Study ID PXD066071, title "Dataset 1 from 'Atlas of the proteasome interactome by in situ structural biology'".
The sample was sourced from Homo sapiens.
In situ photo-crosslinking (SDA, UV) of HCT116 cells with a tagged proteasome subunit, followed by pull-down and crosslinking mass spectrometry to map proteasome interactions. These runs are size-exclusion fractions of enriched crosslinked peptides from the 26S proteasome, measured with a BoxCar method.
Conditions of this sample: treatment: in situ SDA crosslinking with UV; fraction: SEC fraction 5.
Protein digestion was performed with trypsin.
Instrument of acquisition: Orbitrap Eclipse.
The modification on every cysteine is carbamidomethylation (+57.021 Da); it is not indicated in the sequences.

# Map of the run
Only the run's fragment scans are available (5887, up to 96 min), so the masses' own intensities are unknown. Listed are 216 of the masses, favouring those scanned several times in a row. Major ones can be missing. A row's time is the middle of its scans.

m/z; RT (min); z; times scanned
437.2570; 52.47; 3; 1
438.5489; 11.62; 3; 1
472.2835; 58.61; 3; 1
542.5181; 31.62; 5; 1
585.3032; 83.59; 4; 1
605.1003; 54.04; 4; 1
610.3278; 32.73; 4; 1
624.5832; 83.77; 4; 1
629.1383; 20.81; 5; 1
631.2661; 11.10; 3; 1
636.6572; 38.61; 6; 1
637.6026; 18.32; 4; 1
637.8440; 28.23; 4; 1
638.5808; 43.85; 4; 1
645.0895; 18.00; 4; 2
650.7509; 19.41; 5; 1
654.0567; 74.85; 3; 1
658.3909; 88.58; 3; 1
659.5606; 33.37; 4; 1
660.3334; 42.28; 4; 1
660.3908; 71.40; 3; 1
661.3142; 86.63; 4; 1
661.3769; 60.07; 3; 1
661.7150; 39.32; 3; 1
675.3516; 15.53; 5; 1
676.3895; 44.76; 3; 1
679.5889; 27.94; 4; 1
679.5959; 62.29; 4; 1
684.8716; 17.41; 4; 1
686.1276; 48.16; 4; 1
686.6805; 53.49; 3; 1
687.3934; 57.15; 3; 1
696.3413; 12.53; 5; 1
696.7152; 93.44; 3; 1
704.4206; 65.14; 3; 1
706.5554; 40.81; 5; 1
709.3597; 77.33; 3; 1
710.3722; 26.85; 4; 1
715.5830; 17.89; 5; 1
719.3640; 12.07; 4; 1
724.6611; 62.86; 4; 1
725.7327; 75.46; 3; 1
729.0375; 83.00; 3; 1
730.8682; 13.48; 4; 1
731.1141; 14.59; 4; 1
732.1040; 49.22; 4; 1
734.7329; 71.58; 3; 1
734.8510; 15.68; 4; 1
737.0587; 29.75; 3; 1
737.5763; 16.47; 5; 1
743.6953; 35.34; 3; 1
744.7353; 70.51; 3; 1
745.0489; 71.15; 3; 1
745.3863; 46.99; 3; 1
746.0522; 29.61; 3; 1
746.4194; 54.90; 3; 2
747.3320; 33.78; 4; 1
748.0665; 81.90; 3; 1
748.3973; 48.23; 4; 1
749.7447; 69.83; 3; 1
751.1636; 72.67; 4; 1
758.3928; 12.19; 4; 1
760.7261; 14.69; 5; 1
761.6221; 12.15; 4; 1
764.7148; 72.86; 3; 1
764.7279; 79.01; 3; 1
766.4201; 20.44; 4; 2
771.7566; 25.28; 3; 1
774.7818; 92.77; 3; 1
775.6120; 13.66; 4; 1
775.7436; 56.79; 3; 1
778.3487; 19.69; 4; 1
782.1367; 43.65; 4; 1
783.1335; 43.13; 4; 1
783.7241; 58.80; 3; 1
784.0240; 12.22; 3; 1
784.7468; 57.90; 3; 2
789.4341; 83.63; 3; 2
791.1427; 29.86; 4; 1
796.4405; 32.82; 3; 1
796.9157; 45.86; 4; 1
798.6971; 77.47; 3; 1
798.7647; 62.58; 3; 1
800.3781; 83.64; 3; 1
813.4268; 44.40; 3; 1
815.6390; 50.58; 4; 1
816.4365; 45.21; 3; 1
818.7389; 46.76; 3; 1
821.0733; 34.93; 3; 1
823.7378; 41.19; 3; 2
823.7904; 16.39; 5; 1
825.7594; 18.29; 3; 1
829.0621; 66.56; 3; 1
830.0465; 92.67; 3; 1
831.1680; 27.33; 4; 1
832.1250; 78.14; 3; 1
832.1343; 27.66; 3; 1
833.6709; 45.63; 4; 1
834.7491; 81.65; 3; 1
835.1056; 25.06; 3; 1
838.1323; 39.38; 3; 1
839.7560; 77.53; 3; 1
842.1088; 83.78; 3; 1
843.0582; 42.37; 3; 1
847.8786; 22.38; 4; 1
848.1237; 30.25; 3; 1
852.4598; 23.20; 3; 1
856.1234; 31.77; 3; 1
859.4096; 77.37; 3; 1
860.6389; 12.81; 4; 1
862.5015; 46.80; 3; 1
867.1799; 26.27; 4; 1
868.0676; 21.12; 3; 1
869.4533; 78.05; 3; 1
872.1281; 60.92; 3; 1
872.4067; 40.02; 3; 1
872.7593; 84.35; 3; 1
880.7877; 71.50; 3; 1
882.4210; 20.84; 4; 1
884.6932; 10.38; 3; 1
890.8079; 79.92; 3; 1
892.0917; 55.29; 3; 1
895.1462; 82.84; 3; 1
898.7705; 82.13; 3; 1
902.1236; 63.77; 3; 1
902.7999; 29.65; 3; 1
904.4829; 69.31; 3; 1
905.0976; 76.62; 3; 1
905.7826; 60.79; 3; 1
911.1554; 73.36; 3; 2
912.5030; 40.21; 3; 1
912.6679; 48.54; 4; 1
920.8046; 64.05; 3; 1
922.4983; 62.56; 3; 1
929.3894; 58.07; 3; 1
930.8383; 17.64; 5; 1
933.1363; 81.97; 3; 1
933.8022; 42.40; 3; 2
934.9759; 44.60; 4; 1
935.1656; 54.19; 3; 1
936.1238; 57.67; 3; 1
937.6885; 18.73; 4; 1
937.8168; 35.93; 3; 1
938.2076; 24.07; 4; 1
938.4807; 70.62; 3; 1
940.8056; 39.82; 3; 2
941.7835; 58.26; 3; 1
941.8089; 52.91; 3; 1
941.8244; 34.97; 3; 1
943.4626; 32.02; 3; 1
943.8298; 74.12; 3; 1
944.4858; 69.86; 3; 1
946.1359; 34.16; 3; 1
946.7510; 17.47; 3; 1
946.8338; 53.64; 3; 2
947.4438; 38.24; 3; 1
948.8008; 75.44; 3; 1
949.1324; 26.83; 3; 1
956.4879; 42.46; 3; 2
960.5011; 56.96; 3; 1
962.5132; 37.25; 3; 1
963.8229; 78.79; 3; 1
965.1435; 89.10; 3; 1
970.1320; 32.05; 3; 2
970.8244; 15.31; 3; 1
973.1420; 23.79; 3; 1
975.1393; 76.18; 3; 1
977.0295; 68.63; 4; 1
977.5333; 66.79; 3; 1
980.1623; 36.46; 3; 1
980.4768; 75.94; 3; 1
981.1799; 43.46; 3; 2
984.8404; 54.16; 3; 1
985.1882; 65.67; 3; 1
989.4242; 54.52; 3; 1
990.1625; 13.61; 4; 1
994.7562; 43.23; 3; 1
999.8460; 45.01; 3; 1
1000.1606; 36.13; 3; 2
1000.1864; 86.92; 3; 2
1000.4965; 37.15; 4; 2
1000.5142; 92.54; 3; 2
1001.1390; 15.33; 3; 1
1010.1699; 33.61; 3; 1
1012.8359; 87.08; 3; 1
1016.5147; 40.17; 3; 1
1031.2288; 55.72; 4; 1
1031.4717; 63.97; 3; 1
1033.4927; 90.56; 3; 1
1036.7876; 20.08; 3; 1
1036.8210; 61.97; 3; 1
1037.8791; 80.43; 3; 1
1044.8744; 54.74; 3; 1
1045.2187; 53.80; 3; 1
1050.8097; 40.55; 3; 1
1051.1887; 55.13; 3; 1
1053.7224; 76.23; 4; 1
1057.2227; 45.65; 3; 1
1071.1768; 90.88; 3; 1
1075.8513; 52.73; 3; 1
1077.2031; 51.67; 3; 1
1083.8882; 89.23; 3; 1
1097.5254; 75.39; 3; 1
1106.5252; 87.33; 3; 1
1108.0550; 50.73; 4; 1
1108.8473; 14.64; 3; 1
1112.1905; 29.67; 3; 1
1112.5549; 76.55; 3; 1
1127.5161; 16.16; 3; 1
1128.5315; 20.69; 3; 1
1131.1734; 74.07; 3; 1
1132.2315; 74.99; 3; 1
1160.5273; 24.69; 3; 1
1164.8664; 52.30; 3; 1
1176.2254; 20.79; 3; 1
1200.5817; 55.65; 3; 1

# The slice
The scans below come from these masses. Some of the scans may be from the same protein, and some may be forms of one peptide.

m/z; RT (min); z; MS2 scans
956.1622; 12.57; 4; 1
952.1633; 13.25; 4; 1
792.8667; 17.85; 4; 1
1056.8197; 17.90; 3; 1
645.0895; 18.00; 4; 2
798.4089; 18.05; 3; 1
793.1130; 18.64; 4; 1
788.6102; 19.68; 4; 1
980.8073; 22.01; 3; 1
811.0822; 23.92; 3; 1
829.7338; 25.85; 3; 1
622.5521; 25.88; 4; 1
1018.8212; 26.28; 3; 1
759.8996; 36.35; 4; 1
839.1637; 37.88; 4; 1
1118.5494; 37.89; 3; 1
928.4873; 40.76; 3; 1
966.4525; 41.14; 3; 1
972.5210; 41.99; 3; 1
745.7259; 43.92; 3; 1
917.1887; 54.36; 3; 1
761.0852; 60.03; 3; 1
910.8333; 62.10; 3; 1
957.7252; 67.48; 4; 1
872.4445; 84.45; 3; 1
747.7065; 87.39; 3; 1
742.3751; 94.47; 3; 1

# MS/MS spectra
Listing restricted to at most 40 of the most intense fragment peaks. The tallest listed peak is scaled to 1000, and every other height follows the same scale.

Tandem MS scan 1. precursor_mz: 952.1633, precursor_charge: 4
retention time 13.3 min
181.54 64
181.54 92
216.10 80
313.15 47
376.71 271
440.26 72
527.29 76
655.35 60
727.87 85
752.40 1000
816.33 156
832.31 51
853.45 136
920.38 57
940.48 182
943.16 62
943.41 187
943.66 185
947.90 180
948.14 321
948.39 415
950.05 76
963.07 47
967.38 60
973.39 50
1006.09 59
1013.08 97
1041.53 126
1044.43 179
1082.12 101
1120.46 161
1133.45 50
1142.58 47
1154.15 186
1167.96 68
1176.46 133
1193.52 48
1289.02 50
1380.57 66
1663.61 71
Peak identities: 440.26 -> y4, 527.29 -> y5 +S, 655.35 -> y7 +GA, 752.40 -> y8 +P, 376.71 -> y8 2+, 853.45 -> y9 +T, 940.48 -> y10 +S, 1041.53 -> y11 +T, 1142.58 -> y12 +T, 727.87 -> y16 2+, 816.33 -> b8, 1663.61 -> b15, 832.31 -> b15 2+, 1176.46 -> b23 2+, 1289.02 -> b26 2+ +PGA, 1167.96 -> b23-NH3 2+, 216.10 -> int GAS, 313.15 -> int ASPG
Peptide candidates:
* SHAASTTCPEQMDCSPTASSSASPGASTTSTPGASPAPR [highly likely, 90%]
Source protein: Midnolin (MIDN, Q504T8)

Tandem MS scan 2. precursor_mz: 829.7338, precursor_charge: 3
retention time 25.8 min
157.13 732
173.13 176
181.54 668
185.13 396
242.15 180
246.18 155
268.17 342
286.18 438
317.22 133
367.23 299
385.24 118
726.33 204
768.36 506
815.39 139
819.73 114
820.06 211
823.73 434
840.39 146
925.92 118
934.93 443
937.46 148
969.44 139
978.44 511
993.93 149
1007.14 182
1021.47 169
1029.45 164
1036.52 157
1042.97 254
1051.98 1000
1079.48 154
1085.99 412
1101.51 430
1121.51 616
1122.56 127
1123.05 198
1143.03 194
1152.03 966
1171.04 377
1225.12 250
Peak identities: 246.18 -> y2 +VK, 317.22 -> y3 +A, 937.46 -> y8, 1036.52 -> y9 +V, 934.93 -> y16 2+, 978.44 -> y17 2+ +S, 1051.98 -> y18 2+ +F, 1101.51 -> y19 2+ +V, 1152.03 -> y20 2+ +T, 768.36 -> y20 3+, 185.13 -> b2 +AI, 286.18 -> b3 +T, 385.24 -> b4 +V, 726.33 -> b13 2+, 840.39 -> b15 2+ +VE, 1021.47 -> b18 2+ +YAQ, 1085.99 -> b19 2+ +E, 1121.51 -> b20 2+ +A, 1171.04 -> b21 2+ +V, 925.92 -> y16-H2O 2+, 969.44 -> y17-H2O 2+, 1042.97 -> y18-H2O 2+, 1143.03 -> y20-H2O 2+, 268.17 -> b3-H2O, 367.23 -> b4-H2O, 157.13 -> a2, 823.73 -> parent-H2O 3+
Peptide candidates:
* AITVFSPDGHLFQVEYAQEAVK + a calcium ion in place of two protons (+37.947 Da) (site open) [highly likely, 90%]
Source protein: Proteasome subunit alpha type-7 (PSMA7, O14818) (or a close relative)

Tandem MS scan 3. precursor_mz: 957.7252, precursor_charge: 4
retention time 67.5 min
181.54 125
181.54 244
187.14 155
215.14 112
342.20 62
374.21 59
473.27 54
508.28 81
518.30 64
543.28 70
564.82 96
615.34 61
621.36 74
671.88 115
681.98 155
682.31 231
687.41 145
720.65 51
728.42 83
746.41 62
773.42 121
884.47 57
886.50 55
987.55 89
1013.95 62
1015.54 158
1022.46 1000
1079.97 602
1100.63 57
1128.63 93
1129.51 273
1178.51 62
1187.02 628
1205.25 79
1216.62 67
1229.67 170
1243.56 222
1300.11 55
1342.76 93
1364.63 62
Peak identities: 518.30 -> y4, 746.41 -> y6 +LD, 1216.62 -> y11, 1022.46 -> y18 2+, 681.98 -> y18 3+, 1079.97 -> y19 2+ +D, 1129.51 -> y20 2+ +V, 1187.02 -> y21 2+ +D, 1243.56 -> y22 2+ +L, 1300.11 -> y23 2+ +L, 1364.63 -> y24 2+ +E, 1205.25 -> y32 3+, 215.14 -> b2 +TL, 687.41 -> b6, 987.55 -> b9 +SNV, 1100.63 -> b10 +I, 1229.67 -> b11 +E, 1342.76 -> b12 +L, 1013.95 -> y18-NH3 2+, 1178.51 -> y21-NH3 2+, 187.14 -> a2, 342.20 -> int VIE, 374.21 -> int LPY, 473.27 -> int PYLV, 682.31 -> y18 3+ M+1
Peptide candidates:
* TLPYLVSNVIELLDVDPNDQEEDGANIDLDSQRK [highly likely, 90%]
Source protein: 26S proteasome regulatory subunit 6A (PSMC3, P17980)

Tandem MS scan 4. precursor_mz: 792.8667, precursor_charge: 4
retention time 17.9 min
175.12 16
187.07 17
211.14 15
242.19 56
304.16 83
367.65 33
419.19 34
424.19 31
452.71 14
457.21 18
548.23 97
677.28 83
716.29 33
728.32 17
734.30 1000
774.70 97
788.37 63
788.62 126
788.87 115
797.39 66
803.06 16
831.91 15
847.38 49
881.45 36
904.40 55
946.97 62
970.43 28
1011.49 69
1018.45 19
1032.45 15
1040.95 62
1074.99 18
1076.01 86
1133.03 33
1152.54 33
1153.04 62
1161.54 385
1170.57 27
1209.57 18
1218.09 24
Peak identities: 175.12 -> y1 +R, 304.16 -> y2 +E, 419.19 -> y3 +D, 548.23 -> y4 +E, 677.28 -> y5 +E, 734.30 -> y6 +G, 367.65 -> y6 2+, 847.38 -> y7 +I, 424.19 -> y7 2+, 904.40 -> y8 +G, 452.71 -> y8 2+, 1018.45 -> y9 +N, 242.19 -> b2 +LK, 1170.57 -> b10, 831.91 -> b14 2+, 881.45 -> b15 2+ +V, 946.97 -> b16 2+ +M, 1011.49 -> b17 2+ +E, 1076.01 -> b18 2+ +E, 1133.03 -> b19 2+ +N, 1161.54 -> b20 2+ +G, 774.70 -> b20 3+, 1218.09 -> b21 2+ +I, 716.29 -> y6-H2O, 1153.04 -> b20-NH3 2+, 1209.57 -> b21-NH3 2+, 788.37 -> parent-H2O 4+, 788.62 -> parent-NH3 4+, 187.07 -> int GE, 211.14 -> int PL, 457.21 -> int PLMD, 788.87 -> parent-NH3 4+ M+1
Peptide candidates:
* LKPLMDVDEEIQNHVMEENGIGEEDER [almost certain, 99%]
Source protein: Proteasome activator complex subunit 4 (PSME4, Q14997)

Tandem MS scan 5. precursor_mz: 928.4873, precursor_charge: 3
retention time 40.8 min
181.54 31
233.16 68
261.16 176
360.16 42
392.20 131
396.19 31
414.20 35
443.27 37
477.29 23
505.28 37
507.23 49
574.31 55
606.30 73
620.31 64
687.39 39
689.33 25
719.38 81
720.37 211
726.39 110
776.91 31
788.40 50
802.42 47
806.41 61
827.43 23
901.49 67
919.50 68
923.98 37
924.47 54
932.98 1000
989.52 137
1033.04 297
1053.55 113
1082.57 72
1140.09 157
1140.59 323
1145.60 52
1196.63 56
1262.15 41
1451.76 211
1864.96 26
Peak identities: 720.37 -> y6, 1053.55 -> y9 +PHV, 1140.59 -> y10 +S, 1451.76 -> y13 +PTI, 726.39 -> y13 2+, 776.91 -> y14 2+ +T, 827.43 -> y15 2+ +T, 1864.96 -> y17 +PN, 932.98 -> y17 2+, 989.52 -> y18 2+ +L, 1033.04 -> y19 2+ +S, 1082.57 -> y20 2+ +V, 1140.09 -> y21 2+ +D, 1196.63 -> y22 2+ +I, 1262.15 -> y23 2+ +M, 261.16 -> b2 +IF, 392.20 -> b3 +M, 505.28 -> b4 +I, 620.31 -> b5 +D, 719.38 -> b6 +V, 806.41 -> b7 +S, 919.50 -> b8 +L, 1145.60 -> b21 2+, 802.42 -> y7-NH3, 923.98 -> y17-H2O 2+, 924.47 -> y17-NH3 2+, 788.40 -> b7-H2O, 901.49 -> b8-H2O, 233.16 -> a2, 477.29 -> a4, 360.16 -> int MID, 414.20 -> int PNTT, 507.23 -> int FMID
Peptide candidates:
* IFMIDVSLPNTTPTISPHVPEFTAR [almost certain, 99%]
Source protein: Proteasome activator complex subunit 4 (PSME4, Q14997)

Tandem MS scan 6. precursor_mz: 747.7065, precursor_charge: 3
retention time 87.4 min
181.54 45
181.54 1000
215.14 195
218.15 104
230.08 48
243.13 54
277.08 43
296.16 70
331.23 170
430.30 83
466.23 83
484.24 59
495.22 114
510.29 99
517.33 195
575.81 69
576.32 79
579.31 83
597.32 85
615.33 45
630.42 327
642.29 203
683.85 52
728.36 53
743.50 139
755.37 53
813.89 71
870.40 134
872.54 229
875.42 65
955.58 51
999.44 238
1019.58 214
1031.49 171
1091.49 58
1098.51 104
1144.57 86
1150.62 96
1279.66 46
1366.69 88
Peak identities: 218.15 -> y2 +AK, 331.23 -> y3 +L, 430.30 -> y4 +V, 517.33 -> y5 +S, 630.42 -> y6 +L, 743.50 -> y7 +I, 872.54 -> y8 +E, 1019.58 -> y9 +M[+15.9949], 510.29 -> y9 2+, 1150.62 -> y10 +M, 575.81 -> y10 2+, 1279.66 -> y11 +E, 1366.69 -> y12 +S, 683.85 -> y12 2+, 813.89 -> y14 2+ +ME, 243.13 -> b2 +EI, 615.33 -> b6, 875.42 -> b8 +ME, 1091.49 -> b10 +SE, 955.58 -> y9-CH4SO, 296.16 -> b3-H2O, 484.24 -> b5-H2O, 597.32 -> b6-H2O, 728.36 -> b7-H2O, 215.14 -> a2, 277.08 -> int M[+15.9949]E, 576.32 -> y10 2+ M+1
Peptide candidates:
* EIASTLMESEMM[+15.9949]EILSVLAK [almost certain, 99%]
Source protein: Protein unc-45 homolog A (UNC45A, Q9H3U1)

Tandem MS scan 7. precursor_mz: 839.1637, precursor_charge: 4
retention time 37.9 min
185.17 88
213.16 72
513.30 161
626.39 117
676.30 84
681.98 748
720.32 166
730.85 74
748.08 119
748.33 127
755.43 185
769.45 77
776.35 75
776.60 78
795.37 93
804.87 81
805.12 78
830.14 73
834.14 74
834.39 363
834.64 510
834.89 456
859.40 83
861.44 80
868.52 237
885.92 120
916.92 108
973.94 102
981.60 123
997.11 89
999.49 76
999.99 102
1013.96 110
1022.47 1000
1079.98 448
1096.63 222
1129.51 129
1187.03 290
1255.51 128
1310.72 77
Compared with scan 3, this peptide measures about 474.25 Da lighter. Shared peaks include scan 3's y18 2+, y18 3+, y19 2+, y20 2+ and y21 2+. Shifted by that mass: that scan's b6 to 213.16 (b2 here), b9 to 513.30 (b5 here), b10 to 626.39 (b6 here), b11 to 755.43 (b7 here), b12 to 868.52 (b8 here).
Peak identities: 861.44 -> y7, 730.85 -> y13 2+, 795.37 -> y14 2+ +E, 859.40 -> y15 2+ +Q, 916.92 -> y16 2+ +D, 973.94 -> y17 2+ +N, 1022.47 -> y18 2+ +P, 681.98 -> y18 3+, 1079.98 -> y19 2+ +D, 720.32 -> y19 3+, 1129.51 -> y20 2+ +V, 1187.03 -> y21 2+ +D, 213.16 -> b2 +LV, 513.30 -> b5 +SNV, 626.39 -> b6 +I, 755.43 -> b7 +E, 868.52 -> b8 +L, 981.60 -> b9 +L, 1096.63 -> b10 +D, 1310.72 -> b12 +VD, 1013.96 -> y18-NH3 2+, 185.17 -> a2
Peptide candidates:
* LVSNVIELLDVDPNDQEEDGANIDLDSQRK [almost certain, 99%]
Source protein: 26S proteasome regulatory subunit 6A (PSMC3, P17980)

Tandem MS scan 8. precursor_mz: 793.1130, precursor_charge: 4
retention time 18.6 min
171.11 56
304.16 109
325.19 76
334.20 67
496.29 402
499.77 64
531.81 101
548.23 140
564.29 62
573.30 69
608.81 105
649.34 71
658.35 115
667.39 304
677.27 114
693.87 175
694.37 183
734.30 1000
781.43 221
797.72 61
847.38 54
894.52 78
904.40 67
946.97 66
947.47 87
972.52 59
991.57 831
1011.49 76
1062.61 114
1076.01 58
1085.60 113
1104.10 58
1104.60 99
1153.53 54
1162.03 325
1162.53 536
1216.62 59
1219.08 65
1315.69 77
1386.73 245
Relative to scan 4, the neutral mass is about 0.99 Da heavier. Shared peaks include that scan's b17 2+, b18 2+, y2, y4, y5, y6, y7 and y8. Moved by the same mass, divided by the ion's charge: scan 4's b20 2+ to 1162.03.
Peak identities: 304.16 -> y2 +ER, 548.23 -> y4 +ED, 677.27 -> y5 +E, 734.30 -> y6 +G, 847.38 -> y7 +I, 904.40 -> y8 +G, 946.97 -> b16 2+, 1011.49 -> b17 2+ +E, 1076.01 -> b18 2+ +E, 1162.03 -> b20 2+ +N[+0.9840]G, 947.47 -> b16 2+ M+1, 1162.53 -> b20 2+ M+1
Peptide candidates:
* LKPLMDVDEEIQNHVMEEN[+0.9840]GIGEEDER [highly likely, 85%]
Source protein: Proteasome activator complex subunit 4 (PSME4, Q14997)

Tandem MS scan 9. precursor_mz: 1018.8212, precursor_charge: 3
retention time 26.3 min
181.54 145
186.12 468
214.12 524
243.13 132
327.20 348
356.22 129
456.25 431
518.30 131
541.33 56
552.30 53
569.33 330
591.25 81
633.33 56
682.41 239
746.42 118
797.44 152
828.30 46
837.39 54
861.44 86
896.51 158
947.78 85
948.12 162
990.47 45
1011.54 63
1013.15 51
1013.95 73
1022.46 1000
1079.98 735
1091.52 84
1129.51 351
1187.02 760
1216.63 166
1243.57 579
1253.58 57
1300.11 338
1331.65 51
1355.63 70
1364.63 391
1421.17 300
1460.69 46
Against scan 7, this peptide measures about 299.18 Da lighter. The peaks in common include that scan's y7, y18 2+, y19 2+, y20 2+ and y21 2+. Moved by the same mass: that scan's b5 to 214.12 (b2 here), b6 to 327.20 (b3 here), b7 to 456.25 (b4 here), b8 to 569.33 (b5 here), b9 to 682.41 (b6 here).
Peak identities: 518.30 -> y4, 633.33 -> y5 +D, 746.42 -> y6 +L, 861.44 -> y7 +D, 1216.63 -> y11, 1331.65 -> y12 +D, 1460.69 -> y13 +E, 1022.46 -> y18 2+, 1079.98 -> y19 2+ +D, 1129.51 -> y20 2+ +V, 1187.02 -> y21 2+ +D, 1243.57 -> y22 2+ +L, 1300.11 -> y23 2+ +L, 1364.63 -> y24 2+ +E, 1421.17 -> y25 2+ +I, 947.78 -> y25 3+, 214.12 -> b2 +NV, 327.20 -> b3 +I, 456.25 -> b4 +E, 569.33 -> b5 +L, 682.41 -> b6 +L, 797.44 -> b7 +D, 896.51 -> b8 +V, 1011.54 -> b9 +D, 1013.95 -> y18-NH3 2+, 1355.63 -> y24-H2O 2+, 552.30 -> b5-NH3, 186.12 -> a2, 541.33 -> a5, 1013.15 -> parent-NH3 3+, 243.13 -> int IE, 356.22 -> int IEL, 948.12 -> y25 3+ M+1
Peptide candidates:
* NVIELLDVDPNDQEEDGANIDLDSQRK [almost certain, 99%]
Source protein: 26S proteasome regulatory subunit 6A (PSMC3, P17980)

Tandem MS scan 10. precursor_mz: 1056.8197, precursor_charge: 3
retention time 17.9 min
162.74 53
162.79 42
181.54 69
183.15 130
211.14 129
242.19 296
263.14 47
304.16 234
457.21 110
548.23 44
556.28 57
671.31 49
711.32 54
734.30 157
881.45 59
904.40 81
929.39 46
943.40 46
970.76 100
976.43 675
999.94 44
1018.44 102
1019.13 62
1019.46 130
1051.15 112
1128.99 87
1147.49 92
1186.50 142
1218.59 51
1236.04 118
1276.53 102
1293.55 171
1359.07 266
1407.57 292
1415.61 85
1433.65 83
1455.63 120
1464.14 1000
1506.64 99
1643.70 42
Same neutral mass as scan 4, at another charge and at about the same time. Recurring here: that scan's b2, b15 2+, y2, y4, y6, y8 and y9.
Peak identities: 304.16 -> y2 +ER, 548.23 -> y4 +ED, 734.30 -> y6 +GE, 904.40 -> y8 +GI, 1018.44 -> y9 +N, 1147.49 -> y10 +E, 1276.53 -> y11 +E, 1407.57 -> y12 +M, 1506.64 -> y13 +V, 1643.70 -> y14 +H, 943.40 -> y16 2+ +QN, 999.94 -> y17 2+ +I, 1128.99 -> y19 2+ +EE, 1186.50 -> y20 2+ +D, 1236.04 -> y21 2+ +V, 1293.55 -> y22 2+ +D, 1359.07 -> y23 2+ +M, 1415.61 -> y24 2+ +L, 1464.14 -> y25 2+ +P, 976.43 -> y25 3+, 1019.13 -> y26 3+ +K, 242.19 -> b2 +LK, 881.45 -> b15 2+, 1455.63 -> y25-NH3 2+, 1051.15 -> parent-NH3 3+, 183.15 -> int PL-CO, 211.14 -> int PL, 457.21 -> int PLMD, 556.28 -> int PLMDV, 671.31 -> int PLMDVD, 1019.46 -> y26 3+ M+1
Peptide candidates:
* LKPLMDVDEEIQNHVMEENGIGEEDER [almost certain, 99%]
Source protein: Proteasome activator complex subunit 4 (PSME4, Q14997)

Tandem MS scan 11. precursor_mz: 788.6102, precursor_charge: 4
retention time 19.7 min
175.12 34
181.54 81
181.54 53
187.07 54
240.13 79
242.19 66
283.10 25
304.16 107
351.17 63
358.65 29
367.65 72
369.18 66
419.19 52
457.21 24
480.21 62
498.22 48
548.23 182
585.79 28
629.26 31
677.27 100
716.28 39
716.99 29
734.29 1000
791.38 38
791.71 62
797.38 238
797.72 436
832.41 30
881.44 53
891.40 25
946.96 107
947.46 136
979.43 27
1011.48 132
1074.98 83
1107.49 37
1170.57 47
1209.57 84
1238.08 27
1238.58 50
Peak identities: 175.12 -> y1 +R, 304.16 -> y2 +E, 419.19 -> y3 +D, 548.23 -> y4 +E, 677.27 -> y5 +E, 734.29 -> y6 +G, 367.65 -> y6 2+, 242.19 -> b2 +LK, 1170.57 -> b10, 585.79 -> b10 2+, 881.44 -> b15 2+, 946.96 -> b16 2+ +M, 1011.48 -> b17 2+ +E, 1209.57 -> b21 2+, 1238.08 -> b22 2+ +G, 716.28 -> y6-H2O, 358.65 -> y6-H2O 2+, 187.07 -> int GE, 457.21 -> int PLMD, 947.46 -> b16 2+ M+1, 1238.58 -> b22 2+ M+1
Peptide candidates:
* LKPLMDVDEEIQNHVMEEN[-17.0265]GIGEEDER [less likely, 35%]
Source protein: Proteasome activator complex subunit 4 (PSME4, Q14997), if the peptide is right

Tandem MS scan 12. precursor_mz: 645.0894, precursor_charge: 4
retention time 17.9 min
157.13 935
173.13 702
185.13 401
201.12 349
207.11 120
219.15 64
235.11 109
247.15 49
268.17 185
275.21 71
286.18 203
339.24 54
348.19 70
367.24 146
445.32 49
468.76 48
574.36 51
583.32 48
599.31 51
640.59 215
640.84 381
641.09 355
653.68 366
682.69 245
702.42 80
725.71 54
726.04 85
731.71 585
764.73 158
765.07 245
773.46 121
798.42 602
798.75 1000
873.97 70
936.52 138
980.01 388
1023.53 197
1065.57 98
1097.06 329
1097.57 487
Compared with scan 2, this peptide measures about 90.15 Da heavier. Shared peaks include scan 2's b2 and b3. Shifted by that mass, divided by the ion's charge: scan 2's y16 2+ to 980.01 (y17 2+ here), y17 2+ to 1023.53 (y18 2+ here), y18 2+ to 1097.06 (y19 2+ here), y20 3+ to 798.42 (y21 3+ here).
Peak identities: 275.21 -> y2 +KK, 445.32 -> y4 +AV, 574.36 -> y5 +E, 702.42 -> y6 +Q, 773.46 -> y7 +A, 936.52 -> y8 +Y, 468.76 -> y8 2+, 1065.57 -> y9 +E, 873.97 -> y15 2+, 980.01 -> y17 2+ +PD, 653.68 -> y17 3+, 1023.53 -> y18 2+ +S, 682.69 -> y18 3+, 1097.06 -> y19 2+ +F, 731.71 -> y19 3+, 764.73 -> y20 3+ +V, 798.42 -> y21 3+ +T, 185.13 -> b2 +AI, 286.18 -> b3 +T, 268.17 -> b3-H2O, 367.24 -> b4-H2O, 157.13 -> a2, 640.59 -> parent-H2O 4+, 640.84 -> parent-NH3 4+, 173.13 -> int TV-CO, 201.12 -> int TV, 207.11 -> int FS-CO, 219.15 -> int VF-CO, 235.11 -> int FS, 247.15 -> int VF, 348.19 -> int TVF, 641.09 -> parent-NH3 4+ M+1, 765.07 -> y20 3+ M+1, 798.75 -> y21 3+ M+1, 1097.57 -> y19 2+ M+1
Peptide candidates:
* AITVFSPDGHLFQVEYAQEAVKK [almost certain, 99%]
Source protein: Proteasome subunit alpha type-7 (PSMA7, O14818) (or a close relative)

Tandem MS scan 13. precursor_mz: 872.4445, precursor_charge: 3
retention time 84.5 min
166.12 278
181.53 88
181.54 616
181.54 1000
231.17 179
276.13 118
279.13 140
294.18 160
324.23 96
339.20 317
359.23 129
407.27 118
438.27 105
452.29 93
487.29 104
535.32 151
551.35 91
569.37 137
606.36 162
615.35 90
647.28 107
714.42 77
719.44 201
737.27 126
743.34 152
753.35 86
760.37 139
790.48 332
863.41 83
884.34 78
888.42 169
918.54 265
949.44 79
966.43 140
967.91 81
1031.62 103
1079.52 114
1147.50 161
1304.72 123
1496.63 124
Peak identities: 294.18 -> y2 +FK, 407.27 -> y3 +I, 535.32 -> y4 +Q, 606.36 -> y5 +A, 719.44 -> y6 +L, 790.48 -> y7 +A, 918.54 -> y8 +Q, 1031.62 -> y9 +L, 1304.72 -> y12 +DGT, 966.43 -> b9, 1079.52 -> b10 +I
Peptide candidates:
* SSFQTMQGVITMDGTLQALAQIFK [highly likely, 90%]
Source protein: Tubulin-specific chaperone D (TBCD, Q9BTW9)

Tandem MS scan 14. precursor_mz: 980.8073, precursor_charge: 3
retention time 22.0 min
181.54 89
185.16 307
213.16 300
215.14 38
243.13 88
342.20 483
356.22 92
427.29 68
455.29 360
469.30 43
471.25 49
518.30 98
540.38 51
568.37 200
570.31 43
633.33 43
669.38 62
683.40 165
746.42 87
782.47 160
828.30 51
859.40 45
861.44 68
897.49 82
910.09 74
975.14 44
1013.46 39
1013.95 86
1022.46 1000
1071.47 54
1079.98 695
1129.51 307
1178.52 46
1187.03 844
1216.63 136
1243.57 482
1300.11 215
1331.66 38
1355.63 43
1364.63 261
Against scan 9, the neutral mass is about 114.04 Da lighter. Shared peaks include that scan's y12, y18 2+, y19 2+, y20 2+, y21 2+, y22 2+, y23 2+ and y24 2+. Moved by the same mass: scan 9's b3 to 213.16 (b2 here), b4 to 342.20 (b3 here), b5 to 455.29 (b4 here), b6 to 568.37 (b5 here), b7 to 683.40 (b6 here).
Peak identities: 518.30 -> y4, 633.33 -> y5 +D, 746.42 -> y6 +L, 861.44 -> y7 +D, 1216.63 -> y11, 1331.66 -> y12 +D, 859.40 -> y15 2+ +QEE, 1022.46 -> y18 2+ +PND, 1079.98 -> y19 2+ +D, 1129.51 -> y20 2+ +V, 1187.03 -> y21 2+ +D, 1243.57 -> y22 2+ +L, 1300.11 -> y23 2+ +L, 1364.63 -> y24 2+ +E, 910.09 -> y24 3+, 213.16 -> b2 +VI, 342.20 -> b3 +E, 455.29 -> b4 +L, 568.37 -> b5 +L, 683.40 -> b6 +D, 782.47 -> b7 +V, 897.49 -> b8 +D, 1013.46 -> y18-H2O 2+, 1013.95 -> y18-NH3 2+, 1071.47 -> y19-NH3 2+, 1178.52 -> y21-NH3 2+, 1355.63 -> y24-H2O 2+, 185.16 -> a2, 427.29 -> a4, 540.38 -> a5, 975.14 -> parent-NH3 3+, 215.14 -> int IE-CO, 243.13 -> int IE, 356.22 -> int IEL, 469.30 -> int IELL, 471.25 -> int ELLD
Peptide candidates:
* VIELLDVDPNDQEEDGANIDLDSQRK [almost certain, 99%]
Source protein: 26S proteasome regulatory subunit 6A (PSMC3, P17980)

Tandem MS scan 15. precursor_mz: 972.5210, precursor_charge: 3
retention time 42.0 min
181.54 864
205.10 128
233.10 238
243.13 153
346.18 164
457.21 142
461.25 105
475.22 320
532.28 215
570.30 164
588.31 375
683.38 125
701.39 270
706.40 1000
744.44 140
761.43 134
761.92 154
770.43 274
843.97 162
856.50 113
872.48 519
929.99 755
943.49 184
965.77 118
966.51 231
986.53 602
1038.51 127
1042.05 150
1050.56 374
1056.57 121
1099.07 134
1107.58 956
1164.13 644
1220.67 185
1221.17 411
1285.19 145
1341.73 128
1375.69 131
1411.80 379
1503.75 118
Peak identities: 461.25 -> y4, 532.28 -> y5 +A, 744.44 -> y7 +VI, 1411.80 -> y13, 706.40 -> y13 2+, 770.43 -> y14 2+ +Q, 843.97 -> y15 2+ +F, 872.48 -> y16 2+ +G, 929.99 -> y17 2+ +D, 986.53 -> y18 2+ +L, 1050.56 -> y19 2+ +Q, 1107.58 -> y20 2+ +N, 1164.13 -> y21 2+ +L, 1220.67 -> y22 2+ +L, 1285.19 -> y23 2+ +E, 1341.73 -> y24 2+ +L, 233.10 -> b2 +TM, 346.18 -> b3 +L, 475.22 -> b4 +E, 588.31 -> b5 +L, 701.39 -> b6 +L, 943.49 -> b8 +NQ, 1056.57 -> b9 +L, 1375.69 -> b12 +DGF, 1503.75 -> b13 +Q, 761.43 -> y14-H2O 2+, 761.92 -> y14-NH3 2+, 1042.05 -> y19-NH3 2+, 1099.07 -> y20-NH3 2+, 457.21 -> b4-H2O, 570.30 -> b5-H2O, 683.38 -> b6-H2O, 205.10 -> a2, 966.51 -> parent-NH3 3+, 243.13 -> int LE, 1221.17 -> y22 2+ M+1
Peptide candidates:
* TMLELLNQLDGFQPNTQVKVIAATNR selected as M+1 [almost certain, 99%]
Source protein: 26S proteasome regulatory subunit 6A (PSMC3, P17980)

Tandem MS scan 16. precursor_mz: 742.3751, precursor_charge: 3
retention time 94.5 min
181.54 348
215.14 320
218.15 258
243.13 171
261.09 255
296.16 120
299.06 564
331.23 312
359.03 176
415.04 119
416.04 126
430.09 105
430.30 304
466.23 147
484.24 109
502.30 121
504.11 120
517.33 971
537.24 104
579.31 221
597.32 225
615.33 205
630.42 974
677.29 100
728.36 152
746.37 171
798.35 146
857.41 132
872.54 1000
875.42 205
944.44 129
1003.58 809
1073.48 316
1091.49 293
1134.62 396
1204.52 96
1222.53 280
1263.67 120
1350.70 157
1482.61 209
Against scan 6, the neutral mass is about 15.99 Da lighter. The peaks in common include that scan's b8, b10, y2, y3, y4, y5, y6 and y8. Shifted by that mass, divided by the ion's charge: that scan's y9 to 1003.58, y9 2+ to 502.30, y10 to 1134.62, y11 to 1263.67, y12 to 1350.70.
Peak identities: 218.15 -> y2 +AK, 331.23 -> y3 +L, 430.30 -> y4 +V, 517.33 -> y5 +S, 630.42 -> y6 +L, 872.54 -> y8 +EI, 1003.58 -> y9 +M, 502.30 -> y9 2+, 1134.62 -> y10 +M, 1263.67 -> y11 +E, 1350.70 -> y12 +S, 243.13 -> b2 +EI, 615.33 -> b6, 746.37 -> b7 +M, 875.42 -> b8 +E, 1091.49 -> b10 +SE, 1222.53 -> b11 +M, 1482.61 -> b13 +ME, 296.16 -> b3-H2O, 484.24 -> b5-H2O, 597.32 -> b6-H2O, 728.36 -> b7-H2O, 857.41 -> b8-H2O, 944.44 -> b9-H2O, 1073.48 -> b10-H2O, 1204.52 -> b11-H2O, 215.14 -> a2, 261.09 -> int ME
Peptide candidates:
* EIASTLMESEMMEILSVLAK [almost certain, 99%]
Source protein: Protein unc-45 homolog A (UNC45A, Q9H3U1)

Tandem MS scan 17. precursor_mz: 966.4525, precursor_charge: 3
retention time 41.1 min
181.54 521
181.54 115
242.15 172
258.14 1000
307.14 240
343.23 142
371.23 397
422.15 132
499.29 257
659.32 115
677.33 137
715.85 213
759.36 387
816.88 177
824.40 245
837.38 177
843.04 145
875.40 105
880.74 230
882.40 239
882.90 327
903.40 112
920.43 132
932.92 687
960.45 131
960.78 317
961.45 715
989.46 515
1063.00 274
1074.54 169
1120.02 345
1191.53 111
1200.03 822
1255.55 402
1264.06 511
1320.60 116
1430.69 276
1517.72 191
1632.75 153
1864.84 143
Peak identities: 307.14 -> y2 +CK, 677.33 -> y5 +EQL, 824.40 -> y6 +F, 961.45 -> y7 +H, 1074.54 -> y8 +I, 1430.69 -> y11 +PMQ, 715.85 -> y11 2+, 1517.72 -> y12 +S, 759.36 -> y12 2+, 1632.75 -> y13 +D, 816.88 -> y13 2+, 882.40 -> y14 2+ +M, 1864.84 -> y15 +T, 932.92 -> y15 2+, 989.46 -> y16 2+ +L, 1063.00 -> y17 2+ +F, 1120.02 -> y18 2+ +N, 1200.03 -> y19 2+ +C, 1264.06 -> y20 2+ +Q, 1320.60 -> y21 2+ +L, 880.74 -> y21 3+, 258.14 -> b3 +SGL, 371.23 -> b4 +L, 499.29 -> b5 +Q, 659.32 -> b6 +C, 920.43 -> b8 +NF, 1191.53 -> y19-NH3 2+, 1255.55 -> y20-NH3 2+, 903.40 -> b8-NH3, 343.23 -> a4, 960.45 -> parent-H2O 3+, 960.78 -> parent-NH3 3+, 242.15 -> int LQ, 422.15 -> int CNF, 882.90 -> y14 2+ M+1
Peptide candidates:
* SGLLQCNFLTMDSPMQIHFEQLCK [almost certain, 99%]
Source protein: Proteasome activator complex subunit 4 (PSME4, Q14997)

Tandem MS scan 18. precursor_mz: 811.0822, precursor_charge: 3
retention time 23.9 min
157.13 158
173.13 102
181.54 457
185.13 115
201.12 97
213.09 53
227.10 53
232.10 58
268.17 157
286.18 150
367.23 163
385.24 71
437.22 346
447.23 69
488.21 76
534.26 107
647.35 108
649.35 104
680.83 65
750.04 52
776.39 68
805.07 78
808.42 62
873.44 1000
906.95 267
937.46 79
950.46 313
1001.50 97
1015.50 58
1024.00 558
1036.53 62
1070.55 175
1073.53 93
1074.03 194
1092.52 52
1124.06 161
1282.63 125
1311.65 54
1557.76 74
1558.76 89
Peak identities: 808.42 -> y7, 937.46 -> y8 +E, 1036.53 -> y9 +V, 1311.65 -> y11 +FQ, 906.95 -> y16 2+, 950.46 -> y17 2+ +S, 1024.00 -> y18 2+ +F, 1073.53 -> y19 2+ +V, 1124.06 -> y20 2+ +T, 185.13 -> b2 +AI, 286.18 -> b3 +T, 385.24 -> b4 +V, 268.17 -> b3-H2O, 367.23 -> b4-H2O, 157.13 -> a2, 805.07 -> parent-H2O 3+, 173.13 -> int TV-CO, 201.12 -> int TV, 1074.03 -> y19 2+ M+1
Peptide candidates:
* AITVFSPD[-18.0106]GHLFQVEYAQEAVK [less likely, 35%]
Source protein: Proteasome subunit alpha type-7 (PSMA7, O14818) (or a close relative), if the peptide is right

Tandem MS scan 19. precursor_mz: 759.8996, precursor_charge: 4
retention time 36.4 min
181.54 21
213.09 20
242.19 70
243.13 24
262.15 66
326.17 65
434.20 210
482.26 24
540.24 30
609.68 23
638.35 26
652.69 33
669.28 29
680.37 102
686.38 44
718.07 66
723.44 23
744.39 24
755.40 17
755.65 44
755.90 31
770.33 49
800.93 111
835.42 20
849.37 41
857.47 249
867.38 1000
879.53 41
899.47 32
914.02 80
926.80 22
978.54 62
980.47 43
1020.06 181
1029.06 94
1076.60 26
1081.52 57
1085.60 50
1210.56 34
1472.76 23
Peak identities: 262.15 -> y2 +SR, 540.24 -> y4 +YD, 669.28 -> y5 +E, 770.33 -> y6 +T, 867.38 -> y7 +P, 434.20 -> y7 2+, 980.47 -> y8 +L, 1081.52 -> y9 +T, 1210.56 -> y10 +E, 242.19 -> b2 +LK, 723.44 -> b7, 879.53 -> b9 +GV, 744.39 -> b14 2+, 800.93 -> b15 2+ +L, 857.47 -> b16 2+ +I, 914.02 -> b17 2+ +L, 609.68 -> b17 3+, 978.54 -> b18 2+ +E, 652.69 -> b18 3+, 1029.06 -> b19 2+ +T, 686.38 -> b19 3+, 1085.60 -> b20 2+ +L, 849.37 -> y7-H2O, 1020.06 -> b19-H2O 2+, 1076.60 -> b20-H2O 2+, 755.40 -> parent-H2O 4+, 755.65 -> parent-NH3 4+, 243.13 -> int LE, 482.26 -> int PGDLV, 755.90 -> parent-NH3 4+ M+1
Peptide candidates:
* LKPGDLVGVN[+0.9840]KDSYLILETLPTEYDSR [highly likely, 90%]
Source protein: 26S proteasome regulatory subunit 6A (PSMC3, P17980)

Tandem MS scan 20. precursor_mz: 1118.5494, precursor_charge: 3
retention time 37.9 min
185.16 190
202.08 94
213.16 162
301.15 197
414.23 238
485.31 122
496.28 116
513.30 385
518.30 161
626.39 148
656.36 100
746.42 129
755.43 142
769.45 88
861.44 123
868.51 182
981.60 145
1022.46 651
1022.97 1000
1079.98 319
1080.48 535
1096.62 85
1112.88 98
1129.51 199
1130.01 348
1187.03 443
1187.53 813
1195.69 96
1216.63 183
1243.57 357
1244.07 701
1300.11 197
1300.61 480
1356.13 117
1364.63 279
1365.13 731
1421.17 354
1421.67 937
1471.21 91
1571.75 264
Same neutral mass as scan 7, in a different charge state and at about the same time. The peaks in common include that scan's b8, b9, b10, y7, y18 2+, y19 2+, y20 2+ and y21 2+.
Peak identities: 518.30 -> y4, 746.42 -> y6 +LD, 861.44 -> y7 +D, 1216.63 -> y11, 1022.46 -> y18 2+, 1079.98 -> y19 2+ +D, 1129.51 -> y20 2+ +V, 1187.03 -> y21 2+ +D, 1243.57 -> y22 2+ +L, 1300.11 -> y23 2+ +L, 1364.63 -> y24 2+ +E, 1421.17 -> y25 2+ +I, 213.16 -> b2 +LV, 414.23 -> b4 +SN, 513.30 -> b5 +V, 626.39 -> b6 +I, 755.43 -> b7 +E, 868.51 -> b8 +L, 981.60 -> b9 +L, 1096.62 -> b10 +D, 1195.69 -> b11 +V, 1356.13 -> y24-NH3 2+, 496.28 -> b5-NH3, 185.16 -> a2, 485.31 -> a5, 1112.88 -> parent-NH3 3+, 202.08 -> int SN, 301.15 -> int VSN, 1022.97 -> y18 2+ M+1, 1080.48 -> y19 2+ M+1, 1130.01 -> y20 2+ M+1, 1187.53 -> y21 2+ M+1, 1244.07 -> y22 2+ M+1, 1300.61 -> y23 2+ M+1, 1365.13 -> y24 2+ M+1, 1421.67 -> y25 2+ M+1
Peptide candidates:
* LVSNVIELLDVDPNDQEEDGANIDLDSQRK [highly likely, 90%]
Source protein: 26S proteasome regulatory subunit 6A (PSMC3, P17980)

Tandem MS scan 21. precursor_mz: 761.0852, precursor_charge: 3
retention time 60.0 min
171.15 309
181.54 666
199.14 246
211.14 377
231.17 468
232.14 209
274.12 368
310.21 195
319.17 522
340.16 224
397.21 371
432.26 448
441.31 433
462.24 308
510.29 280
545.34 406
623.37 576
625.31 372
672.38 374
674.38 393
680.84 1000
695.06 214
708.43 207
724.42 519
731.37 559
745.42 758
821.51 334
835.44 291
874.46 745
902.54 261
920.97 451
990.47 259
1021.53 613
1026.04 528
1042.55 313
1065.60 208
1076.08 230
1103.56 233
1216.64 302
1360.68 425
Peak identities: 231.17 -> y2 +VL, 441.31 -> y4 +PL, 902.54 -> y8, 1065.60 -> y9 +Y, 274.12 -> b2 +LC, 990.47 -> b9, 1103.56 -> b10 +L, 1216.64 -> b11 +L, 920.97 -> b16 2+, 1026.04 -> b18 2+ +PL, 1076.08 -> y19-NH3 2+, 310.21 -> int VPL, 462.24 -> int PHQV, 672.38 -> int PHQVPL
Peptide candidates:
* LCLSLMSQGLLYPHQVPLVL [highly likely, 90%]
Source protein: Proteasome activator complex subunit 4 (PSME4, Q14997)

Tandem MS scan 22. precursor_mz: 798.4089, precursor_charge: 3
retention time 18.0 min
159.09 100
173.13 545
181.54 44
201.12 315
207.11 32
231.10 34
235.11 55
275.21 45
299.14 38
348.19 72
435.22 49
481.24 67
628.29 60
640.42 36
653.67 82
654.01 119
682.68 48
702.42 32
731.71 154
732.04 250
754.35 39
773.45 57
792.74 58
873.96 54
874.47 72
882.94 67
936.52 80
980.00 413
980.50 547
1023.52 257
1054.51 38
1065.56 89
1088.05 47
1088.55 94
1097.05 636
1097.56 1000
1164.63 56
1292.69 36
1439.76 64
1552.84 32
Relative to scan 12, this peptide measures about 184.12 Da lighter. The peaks in common include that scan's y8, y9, y15 2+, y17 2+, y18 2+, y18 3+, y19 2+ and y19 3+.
Peak identities: 275.21 -> y2 +KK, 702.42 -> y6, 773.45 -> y7 +A, 936.52 -> y8 +Y, 1065.56 -> y9 +E, 1164.63 -> y10 +V, 1292.69 -> y11 +Q, 1439.76 -> y12 +F, 1552.84 -> y13 +L, 873.96 -> y15 2+ +GH, 980.00 -> y17 2+ +PD, 1023.52 -> y18 2+ +S, 682.68 -> y18 3+, 1097.05 -> y19 2+ +F, 731.71 -> y19 3+, 201.12 -> b2 +TV, 348.19 -> b3 +F, 435.22 -> b4 +S, 1088.05 -> y19-H2O 2+, 1088.55 -> y19-NH3 2+, 173.13 -> a2, 792.74 -> parent-NH3 3+, 207.11 -> int FS-CO, 235.11 -> int FS, 732.04 -> y19 3+ M+1, 874.47 -> y15 2+ M+1, 980.50 -> y17 2+ M+1, 1097.56 -> y19 2+ M+1
Peptide candidates:
* TVFSPDGHLFQVEYAQEAVKK [almost certain, 99%]
Source protein: Proteasome subunit alpha type-7 (PSMA7, O14818) (or a close relative)

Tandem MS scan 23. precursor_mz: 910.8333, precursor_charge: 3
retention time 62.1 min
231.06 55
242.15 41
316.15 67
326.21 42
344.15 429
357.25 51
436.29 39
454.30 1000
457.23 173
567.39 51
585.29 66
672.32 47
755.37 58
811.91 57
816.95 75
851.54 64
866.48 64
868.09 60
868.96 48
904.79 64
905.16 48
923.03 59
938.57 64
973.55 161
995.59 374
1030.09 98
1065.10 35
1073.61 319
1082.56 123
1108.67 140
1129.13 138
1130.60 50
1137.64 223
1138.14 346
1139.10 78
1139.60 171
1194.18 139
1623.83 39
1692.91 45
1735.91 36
Peak identities: 357.25 -> y3 +PLK, 454.30 -> y4 +P, 567.39 -> y5 +L, 851.54 -> y8 +GNL, 938.57 -> y9 +S, 995.59 -> y10 +G, 1108.67 -> y11 +I, 816.95 -> y15 2+, 866.48 -> y16 2+ +V, 923.03 -> y17 2+ +I, 973.55 -> y18 2+ +T, 1030.09 -> y19 2+ +L, 1073.61 -> y20 2+ +S, 1137.64 -> y21 2+ +Q, 1194.18 -> y22 2+ +L, 231.06 -> b2 +DD, 344.15 -> b3 +I, 457.23 -> b4 +L, 585.29 -> b5 +Q, 672.32 -> b6 +S, 755.37 -> b13 2+, 811.91 -> b14 2+ +L, 1735.91 -> b15 +I, 1082.56 -> b20 2+, 1139.10 -> b21 2+ +L, 436.29 -> y4-H2O, 1065.10 -> y20-NH3 2+, 1129.13 -> y21-NH3 2+, 1130.60 -> b21-NH3 2+, 316.15 -> a3, 905.16 -> parent-NH3 3+, 242.15 -> int LQ, 1138.14 -> y21 2+ M+1, 1139.60 -> b21 2+ M+1
Peptide candidates:
* DDILQSLTIVHNCLIGSGNLLPPLK [almost certain, 99%]
Source protein: Proteasome activator complex subunit 4 (PSME4, Q14997)

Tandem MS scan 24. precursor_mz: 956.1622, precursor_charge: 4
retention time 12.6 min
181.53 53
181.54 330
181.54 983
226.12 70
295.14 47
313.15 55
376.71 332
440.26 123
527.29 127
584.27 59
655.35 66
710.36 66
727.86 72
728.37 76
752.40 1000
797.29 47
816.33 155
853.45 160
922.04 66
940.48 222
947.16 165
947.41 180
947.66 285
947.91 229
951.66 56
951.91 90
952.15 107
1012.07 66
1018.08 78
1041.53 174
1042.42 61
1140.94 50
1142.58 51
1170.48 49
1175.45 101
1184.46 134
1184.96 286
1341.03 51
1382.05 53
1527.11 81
Compared with scan 1, this peptide measures about 16.00 Da heavier. The peaks in common include scan 1's y7, y8, y8 2+, y9, y10, y11, y12 and y16 2+. Shifted by that mass, divided by the ion's charge: scan 1's b23 2+ to 1184.46.
Peak identities: 440.26 -> y4, 527.29 -> y5 +S, 655.35 -> y7 +GA, 752.40 -> y8 +P, 376.71 -> y8 2+, 853.45 -> y9 +T, 940.48 -> y10 +S, 1041.53 -> y11 +T, 1142.58 -> y12 +T, 727.86 -> y16 2+, 816.33 -> b8, 1042.42 -> b10 +PE, 1170.48 -> b11 +Q, 1140.94 -> b22 2+, 1184.46 -> b23 2+ +S, 1175.45 -> b23-H2O 2+, 1382.05 -> b28-H2O 2+, 1527.11 -> b31-NH3 2+, 951.66 -> parent-H2O 4+, 951.91 -> parent-NH3 4+, 226.12 -> int PGA, 313.15 -> int ASPG, 728.37 -> y16 2+ M+1, 952.15 -> parent-NH3 4+ M+1, 1184.96 -> b23 2+ M+1
Peptide candidates:
* SHAASTTCPEQM[+15.9949]DCSPTASSSASPGASTTSTPGASPAPR [highly likely, 90%]
Source protein: Midnolin (MIDN, Q504T8)

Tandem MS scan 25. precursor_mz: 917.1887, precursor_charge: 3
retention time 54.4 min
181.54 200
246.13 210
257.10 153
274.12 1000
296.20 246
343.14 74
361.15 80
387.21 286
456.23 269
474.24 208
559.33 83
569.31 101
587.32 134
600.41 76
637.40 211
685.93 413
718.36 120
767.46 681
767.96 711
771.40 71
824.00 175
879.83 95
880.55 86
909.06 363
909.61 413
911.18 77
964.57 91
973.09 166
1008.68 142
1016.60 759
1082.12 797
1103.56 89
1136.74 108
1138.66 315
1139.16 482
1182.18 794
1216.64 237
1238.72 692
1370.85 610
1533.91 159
Relative to scan 21, the neutral mass is about 468.31 Da heavier. Shared peaks include that scan's b2, b10 and b11. Shifted by that mass: scan 21's y4 to 909.61 (y8 here), y8 to 1370.85 (y12 here), y9 to 1533.91 (y13 here).
Peak identities: 600.41 -> y5, 909.61 -> y8 +PLV, 1008.68 -> y9 +V, 1136.74 -> y10 +Q, 637.40 -> y11 2+ +H, 1370.85 -> y12 +P, 685.93 -> y12 2+, 1533.91 -> y13 +Y, 767.46 -> y13 2+, 824.00 -> y14 2+ +L, 880.55 -> y15 2+ +L, 909.06 -> y16 2+ +G, 973.09 -> y17 2+ +Q, 1016.60 -> y18 2+ +S, 1082.12 -> y19 2+ +M, 1138.66 -> y20 2+ +L, 1182.18 -> y21 2+ +S, 1238.72 -> y22 2+ +L, 274.12 -> b2 +LC, 387.21 -> b3 +L, 474.24 -> b4 +S, 587.32 -> b5 +L, 718.36 -> b6 +M, 1103.56 -> b10, 1216.64 -> b11 +L, 964.57 -> y17-NH3 2+, 456.23 -> b4-H2O, 569.31 -> b5-H2O, 246.13 -> a2, 559.33 -> a5, 911.18 -> parent-H2O 3+, 343.14 -> int CLS-H2O, 361.15 -> int CLS, 767.96 -> y13 2+ M+1, 1139.16 -> y20 2+ M+1
Peptide candidates:
* LCLSLMSQGLLYPHQVPLVLQVLK [almost certain, 99%]
Source protein: Proteasome activator complex subunit 4 (PSME4, Q14997)

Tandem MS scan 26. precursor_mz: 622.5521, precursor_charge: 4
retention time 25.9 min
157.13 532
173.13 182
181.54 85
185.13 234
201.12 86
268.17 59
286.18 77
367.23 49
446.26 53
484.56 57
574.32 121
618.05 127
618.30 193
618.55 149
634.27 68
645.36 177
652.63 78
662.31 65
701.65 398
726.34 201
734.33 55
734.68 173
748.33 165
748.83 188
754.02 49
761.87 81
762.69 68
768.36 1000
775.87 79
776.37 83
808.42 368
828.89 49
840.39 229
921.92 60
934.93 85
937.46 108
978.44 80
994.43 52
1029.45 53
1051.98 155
Same neutral mass as scan 2, in a different charge state and at about the same time. Shared peaks include that scan's b3, b13 2+, b15 2+, y8, y16 2+, y17 2+, y18 2+ and y20 3+.
Peak identities: 446.26 -> y4, 574.32 -> y5 +Q, 645.36 -> y6 +A, 808.42 -> y7 +Y, 937.46 -> y8 +E, 934.93 -> y16 2+, 978.44 -> y17 2+ +S, 652.63 -> y17 3+, 1051.98 -> y18 2+ +F, 701.65 -> y18 3+, 734.68 -> y19 3+ +V, 768.36 -> y20 3+ +T, 185.13 -> b2 +AI, 286.18 -> b3 +T, 662.31 -> b12 2+, 726.34 -> b13 2+ +Q, 775.87 -> b14 2+ +V, 840.39 -> b15 2+ +E, 921.92 -> b16 2+ +Y, 268.17 -> b3-H2O, 367.23 -> b4-H2O, 157.13 -> a2, 618.05 -> parent-H2O 4+, 618.30 -> parent-NH3 4+, 173.13 -> int TV-CO, 201.12 -> int TV, 618.55 -> parent-NH3 4+ M+1, 776.37 -> b14 2+ M+1
Peptide candidates:
* AITVFSPDGHLFQVEYAQEAVK with a calcium ion in place of two protons (+37.947 Da); the site is not settled [highly likely, 90%]
Source protein: Proteasome subunit alpha type-7 (PSMA7, O14818) (or a close relative)

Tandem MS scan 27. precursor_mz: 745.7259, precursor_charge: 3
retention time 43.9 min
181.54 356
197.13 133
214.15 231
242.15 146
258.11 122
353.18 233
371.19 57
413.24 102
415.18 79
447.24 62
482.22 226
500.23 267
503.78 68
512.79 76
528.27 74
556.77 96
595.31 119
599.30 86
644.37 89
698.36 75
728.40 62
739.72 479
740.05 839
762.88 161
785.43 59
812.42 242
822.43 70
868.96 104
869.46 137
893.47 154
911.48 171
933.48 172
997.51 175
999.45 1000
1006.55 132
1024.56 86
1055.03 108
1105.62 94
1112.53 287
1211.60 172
Peak identities: 999.45 -> y7, 500.23 -> y7 2+, 1112.53 -> y8 +L, 556.77 -> y8 2+, 1211.60 -> y9 +V, 698.36 -> y11 2+ +AI, 762.88 -> y12 2+ +E, 812.42 -> y13 2+ +V, 868.96 -> y14 2+ +L, 933.48 -> y15 2+ +E, 997.51 -> y16 2+ +Q, 242.15 -> b2 +QI, 911.48 -> b8, 1024.56 -> b9 +I, 353.18 -> b3-NH3, 482.22 -> b4-NH3, 595.31 -> b5-NH3, 822.43 -> b7-H2O, 893.47 -> b8-H2O, 1006.55 -> b9-H2O, 1105.62 -> b10-H2O, 214.15 -> a2, 739.72 -> parent-H2O 3+, 740.05 -> parent-NH3 3+, 258.11 -> int QE, 371.19 -> int IQE, 413.24 -> int LVEA, 869.46 -> y14 2+ M+1
Peptide candidates:
* QIQELVEAIVLPM[+15.9949]NHK[+100.0160]EK [more likely than not, 80%]
* QIQELVEAIVLPM[+15.9949]NHKEK[+100.0160] [less likely, 5%]
Too few site-determining ions to place the modification firmly.
Source protein: 26S proteasome regulatory subunit 6A (PSMC3, P17980)

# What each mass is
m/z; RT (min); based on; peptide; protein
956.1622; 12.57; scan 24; SHAASTTCPEQM[+15.9949]DCSPTASSSASPGASTTSTPGASPAPR; MIDN
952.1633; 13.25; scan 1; SHAASTTCPEQMDCSPTASSSASPGASTTSTPGASPAPR; MIDN
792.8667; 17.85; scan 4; LKPLMDVDEEIQNHVMEENGIGEEDER; PSME4
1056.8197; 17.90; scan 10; LKPLMDVDEEIQNHVMEENGIGEEDER; PSME4
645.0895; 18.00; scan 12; AITVFSPDGHLFQVEYAQEAVKK; PSMA7 (or a close relative)
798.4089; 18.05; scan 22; TVFSPDGHLFQVEYAQEAVKK; PSMA7 (or a close relative)
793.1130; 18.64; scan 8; LKPLMDVDEEIQNHVMEEN[+0.9840]GIGEEDER; PSME4
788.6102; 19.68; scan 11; LKPLMDVDEEIQNHVMEEN[-17.0265]GIGEEDER (only a guess); PSME4, if the peptide is right
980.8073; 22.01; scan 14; VIELLDVDPNDQEEDGANIDLDSQRK; PSMC3
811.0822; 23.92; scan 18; AITVFSPD[-18.0106]GHLFQVEYAQEAVK (only a guess); PSMA7 (or a close relative), if the peptide is right
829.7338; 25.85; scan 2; AITVFSPDGHLFQVEYAQEAVK, carrying a calcium ion in place of two protons (+37.947 Da) at an undetermined site; PSMA7 (or a close relative)
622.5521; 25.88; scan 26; AITVFSPDGHLFQVEYAQEAVK with a calcium ion in place of two protons (+37.947 Da); the site is not settled; PSMA7 (or a close relative)
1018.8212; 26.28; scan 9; NVIELLDVDPNDQEEDGANIDLDSQRK; PSMC3
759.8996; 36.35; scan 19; LKPGDLVGVN[+0.9840]KDSYLILETLPTEYDSR; PSMC3
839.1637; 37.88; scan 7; LVSNVIELLDVDPNDQEEDGANIDLDSQRK; PSMC3
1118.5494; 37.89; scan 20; LVSNVIELLDVDPNDQEEDGANIDLDSQRK; PSMC3
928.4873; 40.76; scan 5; IFMIDVSLPNTTPTISPHVPEFTAR; PSME4
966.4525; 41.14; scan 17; SGLLQCNFLTMDSPMQIHFEQLCK; PSME4
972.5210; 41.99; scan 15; TMLELLNQLDGFQPNTQVKVIAATNR selected as M+1; PSMC3
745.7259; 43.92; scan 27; QIQELVEAIVLPM[+15.9949]NHK[+100.0160]EK (site uncertain); PSMC3
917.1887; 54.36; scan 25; LCLSLMSQGLLYPHQVPLVLQVLK; PSME4
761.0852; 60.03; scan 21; LCLSLMSQGLLYPHQVPLVL; PSME4
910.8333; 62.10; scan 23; DDILQSLTIVHNCLIGSGNLLPPLK; PSME4
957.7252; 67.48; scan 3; TLPYLVSNVIELLDVDPNDQEEDGANIDLDSQRK; PSMC3
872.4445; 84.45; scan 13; SSFQTMQGVITMDGTLQALAQIFK; TBCD
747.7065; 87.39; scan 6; EIASTLMESEMM[+15.9949]EILSVLAK; UNC45A
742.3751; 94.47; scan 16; EIASTLMESEMMEILSVLAK; UNC45A

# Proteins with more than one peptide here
- Scans 2, 12, 22 and 26: 3 peptides of Proteasome subunit alpha type-7 (PSMA7, O14818). These scans cover residues 6-28 of its 248 residues. Each could also come from a close relative. Scan 18 may belong here too.
- Scans 3, 7, 9, 14, 15, 19, 20 and 27: 7 peptides of 26S proteasome regulatory subunit 6A (PSMC3, P17980). These scans cover residues 85-118, 145-171, 194-211 and 309-334 of its 439 residues.
- Scans 4, 5, 8, 10, 17, 21, 23 and 25: 6 peptides of Proteasome activator complex subunit 4 (PSME4, Q14997). These scans cover residues 808-832, 1512-1536, 1541-1567, 1624-1647 and 1710-1733 of its 1843 residues. Scan 11 may belong here too.